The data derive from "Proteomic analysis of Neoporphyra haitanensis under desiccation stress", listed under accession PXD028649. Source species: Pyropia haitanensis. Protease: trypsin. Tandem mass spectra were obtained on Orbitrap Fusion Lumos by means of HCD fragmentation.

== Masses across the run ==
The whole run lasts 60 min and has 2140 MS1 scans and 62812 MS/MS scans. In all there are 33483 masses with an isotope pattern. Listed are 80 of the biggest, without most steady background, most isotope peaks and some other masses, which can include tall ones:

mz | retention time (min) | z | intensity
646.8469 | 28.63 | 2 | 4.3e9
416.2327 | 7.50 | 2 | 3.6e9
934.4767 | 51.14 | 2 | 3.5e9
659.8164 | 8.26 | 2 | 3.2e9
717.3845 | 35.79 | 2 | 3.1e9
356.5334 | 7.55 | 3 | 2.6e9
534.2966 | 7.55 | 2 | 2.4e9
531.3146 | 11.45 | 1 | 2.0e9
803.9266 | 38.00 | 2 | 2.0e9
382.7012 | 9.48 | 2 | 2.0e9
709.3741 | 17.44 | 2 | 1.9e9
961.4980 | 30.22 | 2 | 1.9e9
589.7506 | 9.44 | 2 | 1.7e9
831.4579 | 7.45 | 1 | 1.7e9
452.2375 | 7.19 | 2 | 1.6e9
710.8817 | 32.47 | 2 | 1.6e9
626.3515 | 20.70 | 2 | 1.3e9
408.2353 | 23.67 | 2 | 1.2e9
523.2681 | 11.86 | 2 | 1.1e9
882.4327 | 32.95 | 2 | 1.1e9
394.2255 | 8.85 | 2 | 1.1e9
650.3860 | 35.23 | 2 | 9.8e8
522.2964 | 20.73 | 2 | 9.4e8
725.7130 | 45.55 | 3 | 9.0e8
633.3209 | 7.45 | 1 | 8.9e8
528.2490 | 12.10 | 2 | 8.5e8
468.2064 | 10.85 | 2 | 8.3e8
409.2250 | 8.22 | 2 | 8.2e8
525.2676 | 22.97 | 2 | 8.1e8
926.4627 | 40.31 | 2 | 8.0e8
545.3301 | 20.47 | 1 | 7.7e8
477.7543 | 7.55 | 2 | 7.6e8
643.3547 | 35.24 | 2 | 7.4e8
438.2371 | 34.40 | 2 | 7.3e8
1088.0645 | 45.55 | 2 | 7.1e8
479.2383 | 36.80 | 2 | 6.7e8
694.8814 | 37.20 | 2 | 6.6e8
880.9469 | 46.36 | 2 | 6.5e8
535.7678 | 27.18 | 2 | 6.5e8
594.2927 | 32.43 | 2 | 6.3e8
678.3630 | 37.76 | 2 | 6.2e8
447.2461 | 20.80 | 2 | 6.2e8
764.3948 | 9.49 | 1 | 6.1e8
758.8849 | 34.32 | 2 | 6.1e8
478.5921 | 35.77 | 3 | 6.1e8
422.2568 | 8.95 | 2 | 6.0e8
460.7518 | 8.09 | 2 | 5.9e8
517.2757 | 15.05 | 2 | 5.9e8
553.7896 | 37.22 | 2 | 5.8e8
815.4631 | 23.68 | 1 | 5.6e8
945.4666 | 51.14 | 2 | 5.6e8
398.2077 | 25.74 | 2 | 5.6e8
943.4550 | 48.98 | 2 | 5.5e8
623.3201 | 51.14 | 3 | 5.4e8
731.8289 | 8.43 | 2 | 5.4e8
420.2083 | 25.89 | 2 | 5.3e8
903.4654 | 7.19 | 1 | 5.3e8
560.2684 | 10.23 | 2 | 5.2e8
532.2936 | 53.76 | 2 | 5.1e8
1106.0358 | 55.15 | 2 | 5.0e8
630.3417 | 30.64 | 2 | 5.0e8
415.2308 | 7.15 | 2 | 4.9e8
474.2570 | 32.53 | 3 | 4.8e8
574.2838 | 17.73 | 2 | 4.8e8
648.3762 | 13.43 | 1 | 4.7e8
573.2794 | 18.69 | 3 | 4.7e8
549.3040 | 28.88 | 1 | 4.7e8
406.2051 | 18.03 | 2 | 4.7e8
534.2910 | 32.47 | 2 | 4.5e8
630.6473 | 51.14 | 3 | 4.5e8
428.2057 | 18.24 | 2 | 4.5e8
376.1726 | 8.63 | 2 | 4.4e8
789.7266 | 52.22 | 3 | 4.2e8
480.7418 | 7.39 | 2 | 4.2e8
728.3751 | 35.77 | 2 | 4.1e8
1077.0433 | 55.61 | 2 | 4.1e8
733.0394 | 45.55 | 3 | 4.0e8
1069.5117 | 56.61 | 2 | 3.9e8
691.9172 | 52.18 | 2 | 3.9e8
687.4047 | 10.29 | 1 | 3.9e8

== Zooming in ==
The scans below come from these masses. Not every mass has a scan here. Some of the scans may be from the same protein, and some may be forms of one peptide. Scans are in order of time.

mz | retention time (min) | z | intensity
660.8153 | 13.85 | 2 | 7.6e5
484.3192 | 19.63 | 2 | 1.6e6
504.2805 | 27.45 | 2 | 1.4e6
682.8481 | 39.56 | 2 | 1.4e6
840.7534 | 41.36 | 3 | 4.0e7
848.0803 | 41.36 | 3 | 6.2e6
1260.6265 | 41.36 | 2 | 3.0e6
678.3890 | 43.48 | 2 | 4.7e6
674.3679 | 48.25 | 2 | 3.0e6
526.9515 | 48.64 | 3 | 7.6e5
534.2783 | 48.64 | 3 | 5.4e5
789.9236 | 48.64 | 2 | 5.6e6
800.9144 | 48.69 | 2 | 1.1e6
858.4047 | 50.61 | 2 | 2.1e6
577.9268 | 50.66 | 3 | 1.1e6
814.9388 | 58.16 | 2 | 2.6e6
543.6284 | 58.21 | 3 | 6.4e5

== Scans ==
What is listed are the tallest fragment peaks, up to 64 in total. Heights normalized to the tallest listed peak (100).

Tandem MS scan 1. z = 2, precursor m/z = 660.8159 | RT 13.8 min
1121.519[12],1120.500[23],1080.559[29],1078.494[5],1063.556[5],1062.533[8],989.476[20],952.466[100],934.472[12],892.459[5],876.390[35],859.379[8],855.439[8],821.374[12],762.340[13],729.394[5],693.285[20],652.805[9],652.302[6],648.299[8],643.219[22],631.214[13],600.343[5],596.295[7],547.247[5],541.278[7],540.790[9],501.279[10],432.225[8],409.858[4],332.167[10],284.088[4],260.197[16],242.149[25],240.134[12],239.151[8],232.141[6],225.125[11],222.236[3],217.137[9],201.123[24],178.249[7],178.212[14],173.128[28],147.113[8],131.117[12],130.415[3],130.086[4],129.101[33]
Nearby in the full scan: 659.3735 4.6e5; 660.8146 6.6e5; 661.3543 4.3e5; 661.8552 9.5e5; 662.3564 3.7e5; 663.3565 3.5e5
Top hit: TVMINNTDAEGR
Estimated probability: 99%
Other candidates: none in contention
Fragment matches:
ion	m/z
a2	173.13
b2	201.12
y2	232.14
b3	332.17
y4	432.23
b5-H2O	541.28
y5	547.25
y6	648.30
precursor-NH3^2	652.30
precursor-NH3^2 13C	652.81
y7	762.34
y8	876.39
y9	989.48
y10	1120.50

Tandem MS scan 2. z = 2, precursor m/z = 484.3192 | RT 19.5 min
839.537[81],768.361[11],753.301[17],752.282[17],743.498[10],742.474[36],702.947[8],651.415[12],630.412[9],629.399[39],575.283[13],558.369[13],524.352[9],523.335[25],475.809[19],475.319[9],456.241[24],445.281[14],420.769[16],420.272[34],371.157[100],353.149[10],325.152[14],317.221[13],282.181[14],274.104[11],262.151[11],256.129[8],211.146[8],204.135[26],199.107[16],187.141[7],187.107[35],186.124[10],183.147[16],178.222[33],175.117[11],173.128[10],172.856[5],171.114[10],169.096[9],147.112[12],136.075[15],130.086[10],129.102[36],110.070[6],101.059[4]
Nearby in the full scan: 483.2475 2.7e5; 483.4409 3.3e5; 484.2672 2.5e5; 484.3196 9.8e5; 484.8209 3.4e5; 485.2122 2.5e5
Top hit: KPLAIQIGK
Estimated probability: 99%
Other candidates: none in contention
Fragment matches:
ion	m/z
y1-H2O	129.10
y1-NH3	130.09
y1	147.11
internal IG	171.11
y2-H2O	186.12
y2-NH3	187.11
y2	204.14
internal PL	211.15
internal PLA	282.18
y3	317.22
y8^2	420.27
y4	445.28
precursor-H2O^2	475.32
precursor-NH3^2	475.81
y5	558.37
y6	629.40
b6	651.42
y7	742.47
y8	839.54

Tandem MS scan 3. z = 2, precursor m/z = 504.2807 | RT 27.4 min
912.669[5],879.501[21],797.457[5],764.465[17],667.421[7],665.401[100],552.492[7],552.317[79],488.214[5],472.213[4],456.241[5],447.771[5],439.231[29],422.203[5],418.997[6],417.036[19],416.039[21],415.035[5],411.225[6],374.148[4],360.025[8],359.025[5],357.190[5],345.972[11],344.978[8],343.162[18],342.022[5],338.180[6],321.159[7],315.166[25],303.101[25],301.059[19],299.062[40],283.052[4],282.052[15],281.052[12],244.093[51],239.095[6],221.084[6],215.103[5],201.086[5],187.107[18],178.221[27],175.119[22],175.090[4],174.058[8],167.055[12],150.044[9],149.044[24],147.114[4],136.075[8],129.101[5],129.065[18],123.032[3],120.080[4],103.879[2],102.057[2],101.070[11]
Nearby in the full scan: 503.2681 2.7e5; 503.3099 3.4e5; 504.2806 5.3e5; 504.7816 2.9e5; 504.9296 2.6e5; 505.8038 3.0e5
Top hit: GADVILTYR
Estimated probability: 99%
Other candidates: none in contention
Fragment matches:
ion	m/z
a2	101.07
b2	129.07
immonium Y	136.08
y1	175.12
internal DV-CO	187.11
internal DV	215.10
b3	244.09
a4	315.17
y2-NH3	321.16
y2	338.18
b4	343.16
y3-NH3	422.20
y3	439.23
b5	456.24
y4	552.32
y5	665.40
y6	764.47
y7	879.50

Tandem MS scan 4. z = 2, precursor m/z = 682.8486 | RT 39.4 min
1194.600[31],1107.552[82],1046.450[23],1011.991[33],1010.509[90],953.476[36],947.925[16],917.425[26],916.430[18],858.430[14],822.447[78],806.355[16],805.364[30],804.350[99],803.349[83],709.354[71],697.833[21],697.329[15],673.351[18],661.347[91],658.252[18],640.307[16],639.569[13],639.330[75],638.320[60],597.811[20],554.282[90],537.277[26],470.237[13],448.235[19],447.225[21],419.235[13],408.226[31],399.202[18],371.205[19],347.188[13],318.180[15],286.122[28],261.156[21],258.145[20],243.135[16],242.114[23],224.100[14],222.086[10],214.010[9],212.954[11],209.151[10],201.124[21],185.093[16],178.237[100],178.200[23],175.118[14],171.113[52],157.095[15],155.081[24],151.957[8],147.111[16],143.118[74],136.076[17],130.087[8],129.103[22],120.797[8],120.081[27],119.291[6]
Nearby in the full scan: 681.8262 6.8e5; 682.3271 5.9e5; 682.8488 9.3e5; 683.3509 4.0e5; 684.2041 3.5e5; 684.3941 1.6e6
Top hit: AVAP[+15.9949]GMLATEFNK
Estimated probability: 50%
Other candidates: AVAPGM[+15.9949]LATEFNK - 45%
Fragment matches (first sequence):
ion	m/z
immonium F	120.08
y1-H2O	129.10
y1-NH3	130.09
a2	143.12
y1	147.11
b2	171.11
internal AP[+15.9949]G	242.11
y2	261.16
y3	408.23
y4	537.28
y5	638.32
y6	709.35
y7	822.45
y8	953.48
y9	1010.51
y11	1194.60

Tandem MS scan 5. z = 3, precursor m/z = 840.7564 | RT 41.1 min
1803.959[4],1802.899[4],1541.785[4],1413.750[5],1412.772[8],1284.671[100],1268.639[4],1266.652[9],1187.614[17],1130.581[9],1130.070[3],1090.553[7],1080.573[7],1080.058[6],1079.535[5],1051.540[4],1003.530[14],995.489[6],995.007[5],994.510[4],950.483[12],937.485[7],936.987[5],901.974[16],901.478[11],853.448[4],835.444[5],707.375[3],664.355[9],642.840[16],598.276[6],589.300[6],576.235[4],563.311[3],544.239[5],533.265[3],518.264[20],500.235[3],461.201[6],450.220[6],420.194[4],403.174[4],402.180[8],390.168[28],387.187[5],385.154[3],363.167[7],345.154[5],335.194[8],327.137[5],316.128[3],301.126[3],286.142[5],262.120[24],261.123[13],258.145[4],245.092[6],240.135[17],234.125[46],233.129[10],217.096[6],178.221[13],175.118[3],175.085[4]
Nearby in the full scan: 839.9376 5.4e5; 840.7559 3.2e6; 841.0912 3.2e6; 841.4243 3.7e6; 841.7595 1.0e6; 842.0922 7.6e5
Top hit: NFTGIDAPYEKPPSPEITLDTSK
Estimated probability: 99%
Other candidates: none in contention
Fragment matches:
ion	m/z
y4-NH3^2	217.10
internal PY-CO	233.13
a2	234.13
internal EK-H2O	240.14
b2-NH3	245.09
internal EK	258.15
internal PY	261.12
b2	262.12
internal GID	286.14
y3	335.19
b3-H2O	345.15
b3	363.17
internal TGID	387.19
internal PYE	390.17
b4-H2O	402.18
b4	420.19
y4	450.22
internal APYE	461.20
internal PYEK	518.26
b5	533.27
y5	563.31
y12^2	642.84
y6	664.36
y16^2	901.48
y16^2 13C	901.97
y17^2	936.99
y17^2 13C	937.49
y18^2	994.51
y18^2 13C	995.01
y9	1003.53
y20^2	1079.54
y10	1090.55
y21^2	1130.07
y21^2 13C	1130.58
y11	1187.61
y12-H2O	1266.65
y12	1284.67
y13	1412.77
y14	1541.79

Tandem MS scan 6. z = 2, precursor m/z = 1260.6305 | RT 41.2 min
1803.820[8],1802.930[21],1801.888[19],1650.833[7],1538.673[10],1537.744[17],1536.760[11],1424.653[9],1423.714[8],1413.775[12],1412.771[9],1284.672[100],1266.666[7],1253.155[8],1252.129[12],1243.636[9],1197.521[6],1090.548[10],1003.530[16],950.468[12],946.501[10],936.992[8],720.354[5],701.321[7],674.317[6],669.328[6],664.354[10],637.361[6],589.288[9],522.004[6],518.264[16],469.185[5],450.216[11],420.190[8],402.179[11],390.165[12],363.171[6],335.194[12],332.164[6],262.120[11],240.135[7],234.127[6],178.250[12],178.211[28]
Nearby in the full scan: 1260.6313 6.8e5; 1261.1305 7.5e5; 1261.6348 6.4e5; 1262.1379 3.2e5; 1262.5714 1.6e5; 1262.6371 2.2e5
The same neutral mass as scan 5, in a different charge state and at about the same time. Shared peaks include scan 5's y3, y4, y6, y9, y10, y12, y13 and y17^2.
Top hit: NFTGIDAPYEKPPSPEITLDTSK
Estimated probability: 99%
Other candidates: none in contention
Fragment matches:
ion	m/z
a2	234.13
b2	262.12
internal APY	332.16
y3	335.19
b3	363.17
internal PYE	390.17
b4-H2O	402.18
b4	420.19
y4	450.22
internal PYEK	518.26
y6	664.35
b7-H2O	701.32
y17^2	936.99
y9	1003.53
y10	1090.55
precursor-NH3^2	1252.13
y12-H2O	1266.67
y12	1284.67
y13	1412.77
y13 13C	1413.78
y16	1801.89

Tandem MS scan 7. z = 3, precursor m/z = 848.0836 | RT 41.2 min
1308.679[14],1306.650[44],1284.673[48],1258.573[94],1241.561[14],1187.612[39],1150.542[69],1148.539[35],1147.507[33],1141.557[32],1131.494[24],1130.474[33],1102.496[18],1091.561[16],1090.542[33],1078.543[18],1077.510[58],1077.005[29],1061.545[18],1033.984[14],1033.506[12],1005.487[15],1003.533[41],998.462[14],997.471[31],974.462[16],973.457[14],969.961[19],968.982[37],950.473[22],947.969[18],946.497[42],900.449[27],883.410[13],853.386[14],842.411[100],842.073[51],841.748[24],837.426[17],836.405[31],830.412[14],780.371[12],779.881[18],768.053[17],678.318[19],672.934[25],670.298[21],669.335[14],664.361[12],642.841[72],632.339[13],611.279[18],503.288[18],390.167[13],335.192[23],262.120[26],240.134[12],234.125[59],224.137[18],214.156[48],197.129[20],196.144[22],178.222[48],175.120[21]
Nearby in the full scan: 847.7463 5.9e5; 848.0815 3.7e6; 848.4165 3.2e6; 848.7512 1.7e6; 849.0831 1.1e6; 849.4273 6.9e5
Relative to scan 5, this peptide measures about 21.98 Da heavier. Recurring here: scan 5's b2, y3, y6, y9, y11, y12 and y12^2. Moved by the same mass, divided by the ion's charge: scan 5's y17^2 to 947.97, y18^2 to 1005.49.
Top hit: NFTGIDAPYEKPPSPEITLDTSK with a sodium ion in place of a proton (+21.982 Da); the site is not settled
Estimated probability: 90%
Other candidates: none in contention
Fragment matches:
ion	m/z
a2	234.13
b2	262.12
y3	335.19
y12^2	642.84
y6	664.36
b12^2	678.32
precursor-H2O^3	842.07
precursor-NH3^3	842.41
b16^2	883.41
y17^2	947.97
y9	1003.53
y18^2	1005.49
b10	1130.47
y11	1187.61
b11-NH3	1241.56
b11	1258.57
y12	1284.67

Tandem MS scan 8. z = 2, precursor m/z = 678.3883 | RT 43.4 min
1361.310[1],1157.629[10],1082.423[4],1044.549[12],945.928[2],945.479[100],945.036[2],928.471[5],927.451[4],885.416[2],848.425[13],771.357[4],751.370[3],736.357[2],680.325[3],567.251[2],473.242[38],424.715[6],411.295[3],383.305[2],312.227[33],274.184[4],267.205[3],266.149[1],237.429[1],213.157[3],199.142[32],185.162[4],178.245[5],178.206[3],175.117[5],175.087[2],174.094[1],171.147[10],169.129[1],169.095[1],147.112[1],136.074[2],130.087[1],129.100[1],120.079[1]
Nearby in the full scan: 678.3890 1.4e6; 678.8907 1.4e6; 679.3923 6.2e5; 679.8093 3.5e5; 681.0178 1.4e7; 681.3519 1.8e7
Top hit: VVIVPPALGYGDR
Estimated probability: 99%
Other candidates: none in contention
Fragment matches:
ion	m/z
immonium Y	136.07
internal PA	169.10
a2	171.15
y1	175.12
internal VI-CO	185.16
b2	199.14
internal VI	213.16
internal PPA	266.15
b3	312.23
b4	411.30
y8^2	424.72
y9^2	473.24
y5	567.25
y6	680.33
y7	751.37
y8	848.43
y9	945.48
y10	1044.55
y11	1157.63

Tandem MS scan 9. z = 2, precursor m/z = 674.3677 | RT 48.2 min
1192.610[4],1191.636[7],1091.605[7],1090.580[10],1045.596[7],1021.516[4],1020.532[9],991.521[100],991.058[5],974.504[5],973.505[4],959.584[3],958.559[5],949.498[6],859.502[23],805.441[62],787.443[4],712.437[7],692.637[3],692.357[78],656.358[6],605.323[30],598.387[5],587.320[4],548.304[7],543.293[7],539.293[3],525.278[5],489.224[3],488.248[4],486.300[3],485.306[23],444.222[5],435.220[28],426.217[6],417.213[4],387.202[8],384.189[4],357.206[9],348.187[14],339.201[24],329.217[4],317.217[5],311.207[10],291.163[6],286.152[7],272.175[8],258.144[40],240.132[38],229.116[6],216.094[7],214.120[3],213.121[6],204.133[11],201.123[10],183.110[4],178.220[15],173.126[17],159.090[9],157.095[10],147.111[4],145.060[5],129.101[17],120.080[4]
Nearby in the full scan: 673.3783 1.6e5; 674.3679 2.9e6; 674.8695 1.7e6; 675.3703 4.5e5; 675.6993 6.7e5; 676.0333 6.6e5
Top hit: GVTVWLSGLSGSGK
Estimated probability: 99%
Other candidates: none in contention
Fragment matches:
ion	m/z
a2	129.10
internal SG	145.06
y1	147.11
b2	157.10
immonium W	159.09
internal VT-CO	173.13
internal VT	201.12
y2	204.13
b3-H2O	240.13
b3	258.14
y3	291.16
b4-H2O	339.20
y4	348.19
internal TVW	387.20
y5-H2O	417.21
y5	435.22
internal WLSG	444.22
b5-H2O	525.28
b5	543.29
y6	548.30
y7-H2O	587.32
y7	605.32
y8	692.36
y9	805.44
y10-H2O	973.51
y10-NH3	974.50
y10	991.52
y11	1090.58
y12	1191.64

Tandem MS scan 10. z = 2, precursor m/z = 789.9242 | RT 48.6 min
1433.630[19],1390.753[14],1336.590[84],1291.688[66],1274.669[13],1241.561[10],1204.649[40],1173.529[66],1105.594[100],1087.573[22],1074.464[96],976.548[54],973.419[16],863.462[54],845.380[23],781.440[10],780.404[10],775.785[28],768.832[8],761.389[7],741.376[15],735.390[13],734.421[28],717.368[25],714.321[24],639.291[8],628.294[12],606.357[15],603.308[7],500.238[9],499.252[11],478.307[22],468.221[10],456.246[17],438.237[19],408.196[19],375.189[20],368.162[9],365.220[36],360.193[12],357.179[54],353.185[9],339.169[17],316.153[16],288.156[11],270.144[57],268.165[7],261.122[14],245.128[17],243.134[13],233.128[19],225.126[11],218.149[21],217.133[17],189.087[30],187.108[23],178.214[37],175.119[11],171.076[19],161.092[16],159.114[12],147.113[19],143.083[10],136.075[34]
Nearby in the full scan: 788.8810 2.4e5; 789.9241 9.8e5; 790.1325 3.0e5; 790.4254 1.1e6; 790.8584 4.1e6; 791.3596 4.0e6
Top hit: STVSVELEQQLFAK
Estimated probability: 99%
Other candidates: none in contention
Fragment matches:
ion	m/z
y1	147.11
internal VS-CO	159.11
a2	161.09
b2-H2O	171.08
internal VS	187.11
b2	189.09
y2	218.15
internal EL-H2O	225.13
internal EL	243.13
b3-H2O	270.14
b3	288.16
internal SVE	316.15
b4-H2O	357.18
y3	365.22
b4	375.19
b5-H2O	456.25
y4	478.31
internal LEQQ	499.25
internal ELEQ	500.24
b6	603.31
y5	606.36
y6	734.42
y7	863.46
y8	976.55
y9-H2O	1087.57
y9	1105.59
y10	1204.65
y11-NH3	1274.67
y11	1291.69
y12	1390.75

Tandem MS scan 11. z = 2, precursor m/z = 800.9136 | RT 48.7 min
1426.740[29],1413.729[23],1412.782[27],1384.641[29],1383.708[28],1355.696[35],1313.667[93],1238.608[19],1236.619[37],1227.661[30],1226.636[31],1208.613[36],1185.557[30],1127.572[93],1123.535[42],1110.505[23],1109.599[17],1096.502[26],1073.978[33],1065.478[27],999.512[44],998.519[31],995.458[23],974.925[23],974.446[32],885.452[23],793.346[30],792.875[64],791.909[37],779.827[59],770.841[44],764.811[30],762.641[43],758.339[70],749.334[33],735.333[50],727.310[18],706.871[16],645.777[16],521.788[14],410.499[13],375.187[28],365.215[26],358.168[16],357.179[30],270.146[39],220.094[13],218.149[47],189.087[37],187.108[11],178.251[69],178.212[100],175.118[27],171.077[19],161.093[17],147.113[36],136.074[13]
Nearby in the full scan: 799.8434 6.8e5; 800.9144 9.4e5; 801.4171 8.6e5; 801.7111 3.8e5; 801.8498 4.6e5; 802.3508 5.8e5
Compared with scan 10, this peptide measures about 21.98 Da heavier. The peaks in common include scan 10's b2, b4, y1, y2 and y3. Moved by the same mass: that scan's y7 to 885.45, y8 to 998.52, y9 to 1127.57, y10 to 1226.64, y11 to 1313.67.
Top hit: STVSVELEQQLFAK with a sodium ion in place of a proton (+21.982 Da) (unlocalised)
Estimated probability: 90%
Other candidates: none in contention
Fragment matches:
ion	m/z
y1	147.11
a2	161.09
b2-H2O	171.08
b2	189.09
y2	218.15
b3-H2O	270.15
b4-H2O	357.18
y3	365.22
b4	375.19
y12^2	706.87
precursor-H2O^2	791.91
y7	885.45
b9	995.46
y8	998.52
b10	1123.54
y9	1127.57
y10-H2O	1208.61
y10	1226.64
b11	1236.62
y11	1313.67

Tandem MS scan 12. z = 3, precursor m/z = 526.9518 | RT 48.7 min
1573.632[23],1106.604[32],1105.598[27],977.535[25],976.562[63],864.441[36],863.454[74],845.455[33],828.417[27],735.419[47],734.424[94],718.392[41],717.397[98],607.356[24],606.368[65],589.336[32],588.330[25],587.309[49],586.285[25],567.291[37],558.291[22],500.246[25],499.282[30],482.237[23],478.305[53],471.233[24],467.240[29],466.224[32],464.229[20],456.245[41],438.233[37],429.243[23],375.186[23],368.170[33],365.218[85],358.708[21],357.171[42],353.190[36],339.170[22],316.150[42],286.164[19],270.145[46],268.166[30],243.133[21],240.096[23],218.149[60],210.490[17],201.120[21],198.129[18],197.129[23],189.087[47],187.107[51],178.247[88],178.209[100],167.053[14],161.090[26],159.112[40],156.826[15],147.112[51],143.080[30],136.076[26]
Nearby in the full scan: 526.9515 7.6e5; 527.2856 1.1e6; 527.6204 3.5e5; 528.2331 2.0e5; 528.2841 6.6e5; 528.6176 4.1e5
The same neutral mass as scan 10, at another charge and at about the same time. The peaks in common include that scan's y2, y3, y4, y5, y6, y7, y8 and y9.
Top hit: STVSVELEQQLFAK
Estimated probability: 99%
Other candidates: none in contention
Fragment matches:
ion	m/z
y1	147.11
internal VS-CO	159.11
a2	161.09
internal VS	187.11
b2	189.09
y2-NH3	201.12
y2	218.15
internal EL	243.13
b3-H2O	270.15
internal SVE	316.15
b4-H2O	357.17
y3	365.22
b4	375.19
b5-H2O	456.25
y4	478.31
y5-NH3	589.34
y5	606.37
y6-NH3	717.40
y6	734.42
y7-H2O	845.46
y7	863.45
y8	976.56
y9	1105.60
y9 13C	1106.60

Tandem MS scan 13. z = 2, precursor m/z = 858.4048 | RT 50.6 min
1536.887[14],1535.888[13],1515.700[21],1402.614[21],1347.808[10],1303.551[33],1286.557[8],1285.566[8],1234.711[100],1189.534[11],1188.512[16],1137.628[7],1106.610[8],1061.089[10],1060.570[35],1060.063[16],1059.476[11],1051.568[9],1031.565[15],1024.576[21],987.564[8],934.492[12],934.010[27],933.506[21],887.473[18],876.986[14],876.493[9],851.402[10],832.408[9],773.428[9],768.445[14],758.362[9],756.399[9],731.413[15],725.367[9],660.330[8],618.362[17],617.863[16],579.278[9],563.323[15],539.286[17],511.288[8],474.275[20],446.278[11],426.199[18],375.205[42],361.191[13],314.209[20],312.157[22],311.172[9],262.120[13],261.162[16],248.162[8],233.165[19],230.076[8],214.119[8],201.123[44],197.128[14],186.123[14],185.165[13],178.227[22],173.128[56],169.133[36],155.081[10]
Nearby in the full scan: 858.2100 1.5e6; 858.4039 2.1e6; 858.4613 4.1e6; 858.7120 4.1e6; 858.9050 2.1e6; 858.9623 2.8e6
Top hit: TVLVDEGDLDKEFDV and a sodium ion in place of a proton (+21.982 Da), position not fixed by the fragments
Estimated probability: 40%
Other candidates: none in contention
Fragment matches:
ion	m/z
a2	173.13
b2	201.12
b3	314.21
y13^2	758.36
y9	1059.48
y10	1188.51
y11	1303.55
y12	1402.61
y13	1515.70

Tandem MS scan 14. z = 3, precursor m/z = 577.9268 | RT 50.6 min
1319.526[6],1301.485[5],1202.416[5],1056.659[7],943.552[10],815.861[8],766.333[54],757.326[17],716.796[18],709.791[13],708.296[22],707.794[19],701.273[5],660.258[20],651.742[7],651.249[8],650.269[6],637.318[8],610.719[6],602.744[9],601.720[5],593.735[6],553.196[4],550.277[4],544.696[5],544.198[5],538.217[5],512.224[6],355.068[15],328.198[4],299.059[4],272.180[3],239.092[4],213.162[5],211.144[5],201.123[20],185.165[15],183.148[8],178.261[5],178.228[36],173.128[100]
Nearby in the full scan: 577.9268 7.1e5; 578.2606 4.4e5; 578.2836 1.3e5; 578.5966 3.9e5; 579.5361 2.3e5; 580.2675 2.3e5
Top hit: TVLVDEGDLDKEFDV plus a calcium ion in place of two protons (+37.947 Da), site not determined
Estimated probability: 90%
Other candidates: none in contention
Fragment matches:
ion	m/z
a2	173.13
internal VL-CO	185.17
b2	201.12
internal VL	213.16
y9^2	538.22
y10-H2O^2	593.74
y10^2	602.74
y5	637.32
y11-H2O^2	651.25
y11-NH3^2	651.74
y11^2	660.26
y12-NH3^2	701.27
y12^2	709.79
y13-H2O^2	757.33
y13^2	766.33
y14^2	815.86
y11-H2O	1301.49

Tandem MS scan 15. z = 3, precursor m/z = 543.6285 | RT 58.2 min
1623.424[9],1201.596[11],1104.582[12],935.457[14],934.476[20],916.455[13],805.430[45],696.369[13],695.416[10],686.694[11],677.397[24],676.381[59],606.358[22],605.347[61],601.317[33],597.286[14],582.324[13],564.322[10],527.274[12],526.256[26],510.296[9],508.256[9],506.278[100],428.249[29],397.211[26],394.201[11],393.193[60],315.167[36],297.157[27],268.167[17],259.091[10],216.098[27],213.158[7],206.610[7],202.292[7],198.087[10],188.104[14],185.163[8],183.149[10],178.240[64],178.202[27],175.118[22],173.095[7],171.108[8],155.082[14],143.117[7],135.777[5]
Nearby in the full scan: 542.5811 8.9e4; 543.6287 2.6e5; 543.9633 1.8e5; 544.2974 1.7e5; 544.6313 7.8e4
Top hit: NTVIPGLEEAVLSMR
Estimated probability: 99%
Other candidates: none in contention
Fragment matches:
ion	m/z
internal PG	155.08
y1	175.12
internal VI-CO	185.16
a2	188.10
b2-H2O	198.09
internal VI	213.16
b2	216.10
internal EE	259.09
internal IPG	268.17
b3-H2O	297.16
b3	315.17
y3	393.19
internal PGLE	397.21
b4	428.25
y4	506.28
internal PGLEE	526.26
b6-H2O	564.32
b6	582.32
internal PGLEEA	597.29
y11^2	601.32
y5	605.35
y6	676.38
b7-H2O	677.40
b7	695.42
y7	805.43
y8-H2O	916.46
y8	934.48
y10	1104.58

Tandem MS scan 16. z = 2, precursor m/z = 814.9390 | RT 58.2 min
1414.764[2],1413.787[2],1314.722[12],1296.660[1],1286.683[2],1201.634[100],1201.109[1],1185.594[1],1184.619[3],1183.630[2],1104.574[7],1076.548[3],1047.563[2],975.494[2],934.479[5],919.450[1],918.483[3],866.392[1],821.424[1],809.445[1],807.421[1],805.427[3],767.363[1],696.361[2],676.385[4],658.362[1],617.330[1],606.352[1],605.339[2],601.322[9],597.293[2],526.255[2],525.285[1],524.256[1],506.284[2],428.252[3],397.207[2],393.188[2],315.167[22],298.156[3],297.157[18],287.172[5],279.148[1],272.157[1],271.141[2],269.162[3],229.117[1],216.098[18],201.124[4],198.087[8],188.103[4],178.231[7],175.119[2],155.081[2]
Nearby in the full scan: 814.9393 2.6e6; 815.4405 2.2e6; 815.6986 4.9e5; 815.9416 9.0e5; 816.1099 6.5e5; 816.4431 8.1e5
Same neutral mass as scan 15, at another charge and at about the same time. The peaks in common include that scan's y3, y4, y5, y6, y7, y8, y10 and y11^2.
Top hit: NTVIPGLEEAVLSMR
Estimated probability: 99%
Other candidates: none in contention
Fragment matches:
ion	m/z
internal PG	155.08
y1	175.12
a2	188.10
b2-H2O	198.09
internal TV	201.12
b2	216.10
a3	287.17
b3-H2O	297.16
b3	315.17
y3	393.19
internal PGLE	397.21
b4	428.25
y4	506.28
internal PGLEE	526.26
internal PGLEEA	597.29
y11^2	601.32
y5	605.34
y6-H2O	658.36
y6	676.39
y7	805.43
b8-NH3	807.42
y8	934.48
y9	1047.56
y10	1104.57
y11-H2O	1183.63
y11-NH3	1184.62
y11	1201.63
y12	1314.72
y13	1413.79

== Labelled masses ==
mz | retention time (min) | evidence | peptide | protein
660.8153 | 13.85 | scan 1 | TVMINNTDAEGR | Uncharacterized protein (A0ACC3BIQ9)
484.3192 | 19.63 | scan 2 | KPLAIQIGK | Uncharacterized protein (A0ACC3C730)
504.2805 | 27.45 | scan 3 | GADVILTYR | Uncharacterized protein (A0ACC3C697)
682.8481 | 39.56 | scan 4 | AVAP[+15.9949]GMLATEFNK (site uncertain) | Uncharacterized protein (A0ACC3C697)
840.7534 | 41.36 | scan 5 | NFTGIDAPYEKPPSPEITLDTSK | Uncharacterized protein (A0ACC3CKA9)
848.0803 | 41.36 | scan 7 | NFTGIDAPYEKPPSPEITLDTSK + a sodium ion in place of a proton (+21.982 Da) (site open) | Uncharacterized protein (A0ACC3CKA9)
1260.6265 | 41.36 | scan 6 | NFTGIDAPYEKPPSPEITLDTSK | Uncharacterized protein (A0ACC3CKA9)
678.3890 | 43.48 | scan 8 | VVIVPPALGYGDR | Uncharacterized protein (A0ACC3C730)
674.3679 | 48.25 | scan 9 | GVTVWLSGLSGSGK | Uncharacterized protein (A0ACC3CKA9)
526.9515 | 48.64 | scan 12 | STVSVELEQQLFAK | Uncharacterized protein (A0ACC3CKA9)
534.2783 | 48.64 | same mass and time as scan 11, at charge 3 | STVSVELEQQLFAK + a sodium ion in place of a proton (+21.982 Da) (site open) | Uncharacterized protein (A0ACC3CKA9)
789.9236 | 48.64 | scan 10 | STVSVELEQQLFAK | Uncharacterized protein (A0ACC3CKA9)
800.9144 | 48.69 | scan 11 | STVSVELEQQLFAK with a sodium ion in place of a proton (+21.982 Da); the site is not settled | Uncharacterized protein (A0ACC3CKA9)
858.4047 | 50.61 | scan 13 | TVLVDEGDLDKEFDV plus a sodium ion in place of a proton (+21.982 Da), site not determined (only a guess) | Uncharacterized protein (A0ACC3CAP4), if the peptide is right
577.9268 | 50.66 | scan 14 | TVLVDEGDLDKEFDV with a calcium ion in place of two protons (+37.947 Da) (unlocalised) | Uncharacterized protein (A0ACC3CAP4)
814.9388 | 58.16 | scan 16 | NTVIPGLEEAVLSMR | Uncharacterized protein (A0ACC3C730)
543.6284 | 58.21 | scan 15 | NTVIPGLEEAVLSMR | Uncharacterized protein (A0ACC3C730)

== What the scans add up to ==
- Scans 2, 8, 15 and 16: 3 peptides of Uncharacterized protein (I4F81_008503, A0ACC3C730, Pyropia yezoensis). These scans cover residues 127-150 and 156-168 of its 201 residues.
- Scans 3 and 4: 2 peptides of Uncharacterized protein (I4F81_008265, A0ACC3C697, Pyropia yezoensis). These scans cover residues 32-40 and 188-200 of its 256 residues.
- Scans 5, 6, 7, 9, 10, 11 and 12: 3 peptides of Uncharacterized protein (I4F81_012889, A0ACC3CKA9, Pyropia yezoensis). These scans cover residues 25-52 and 157-179 of its 233 residues.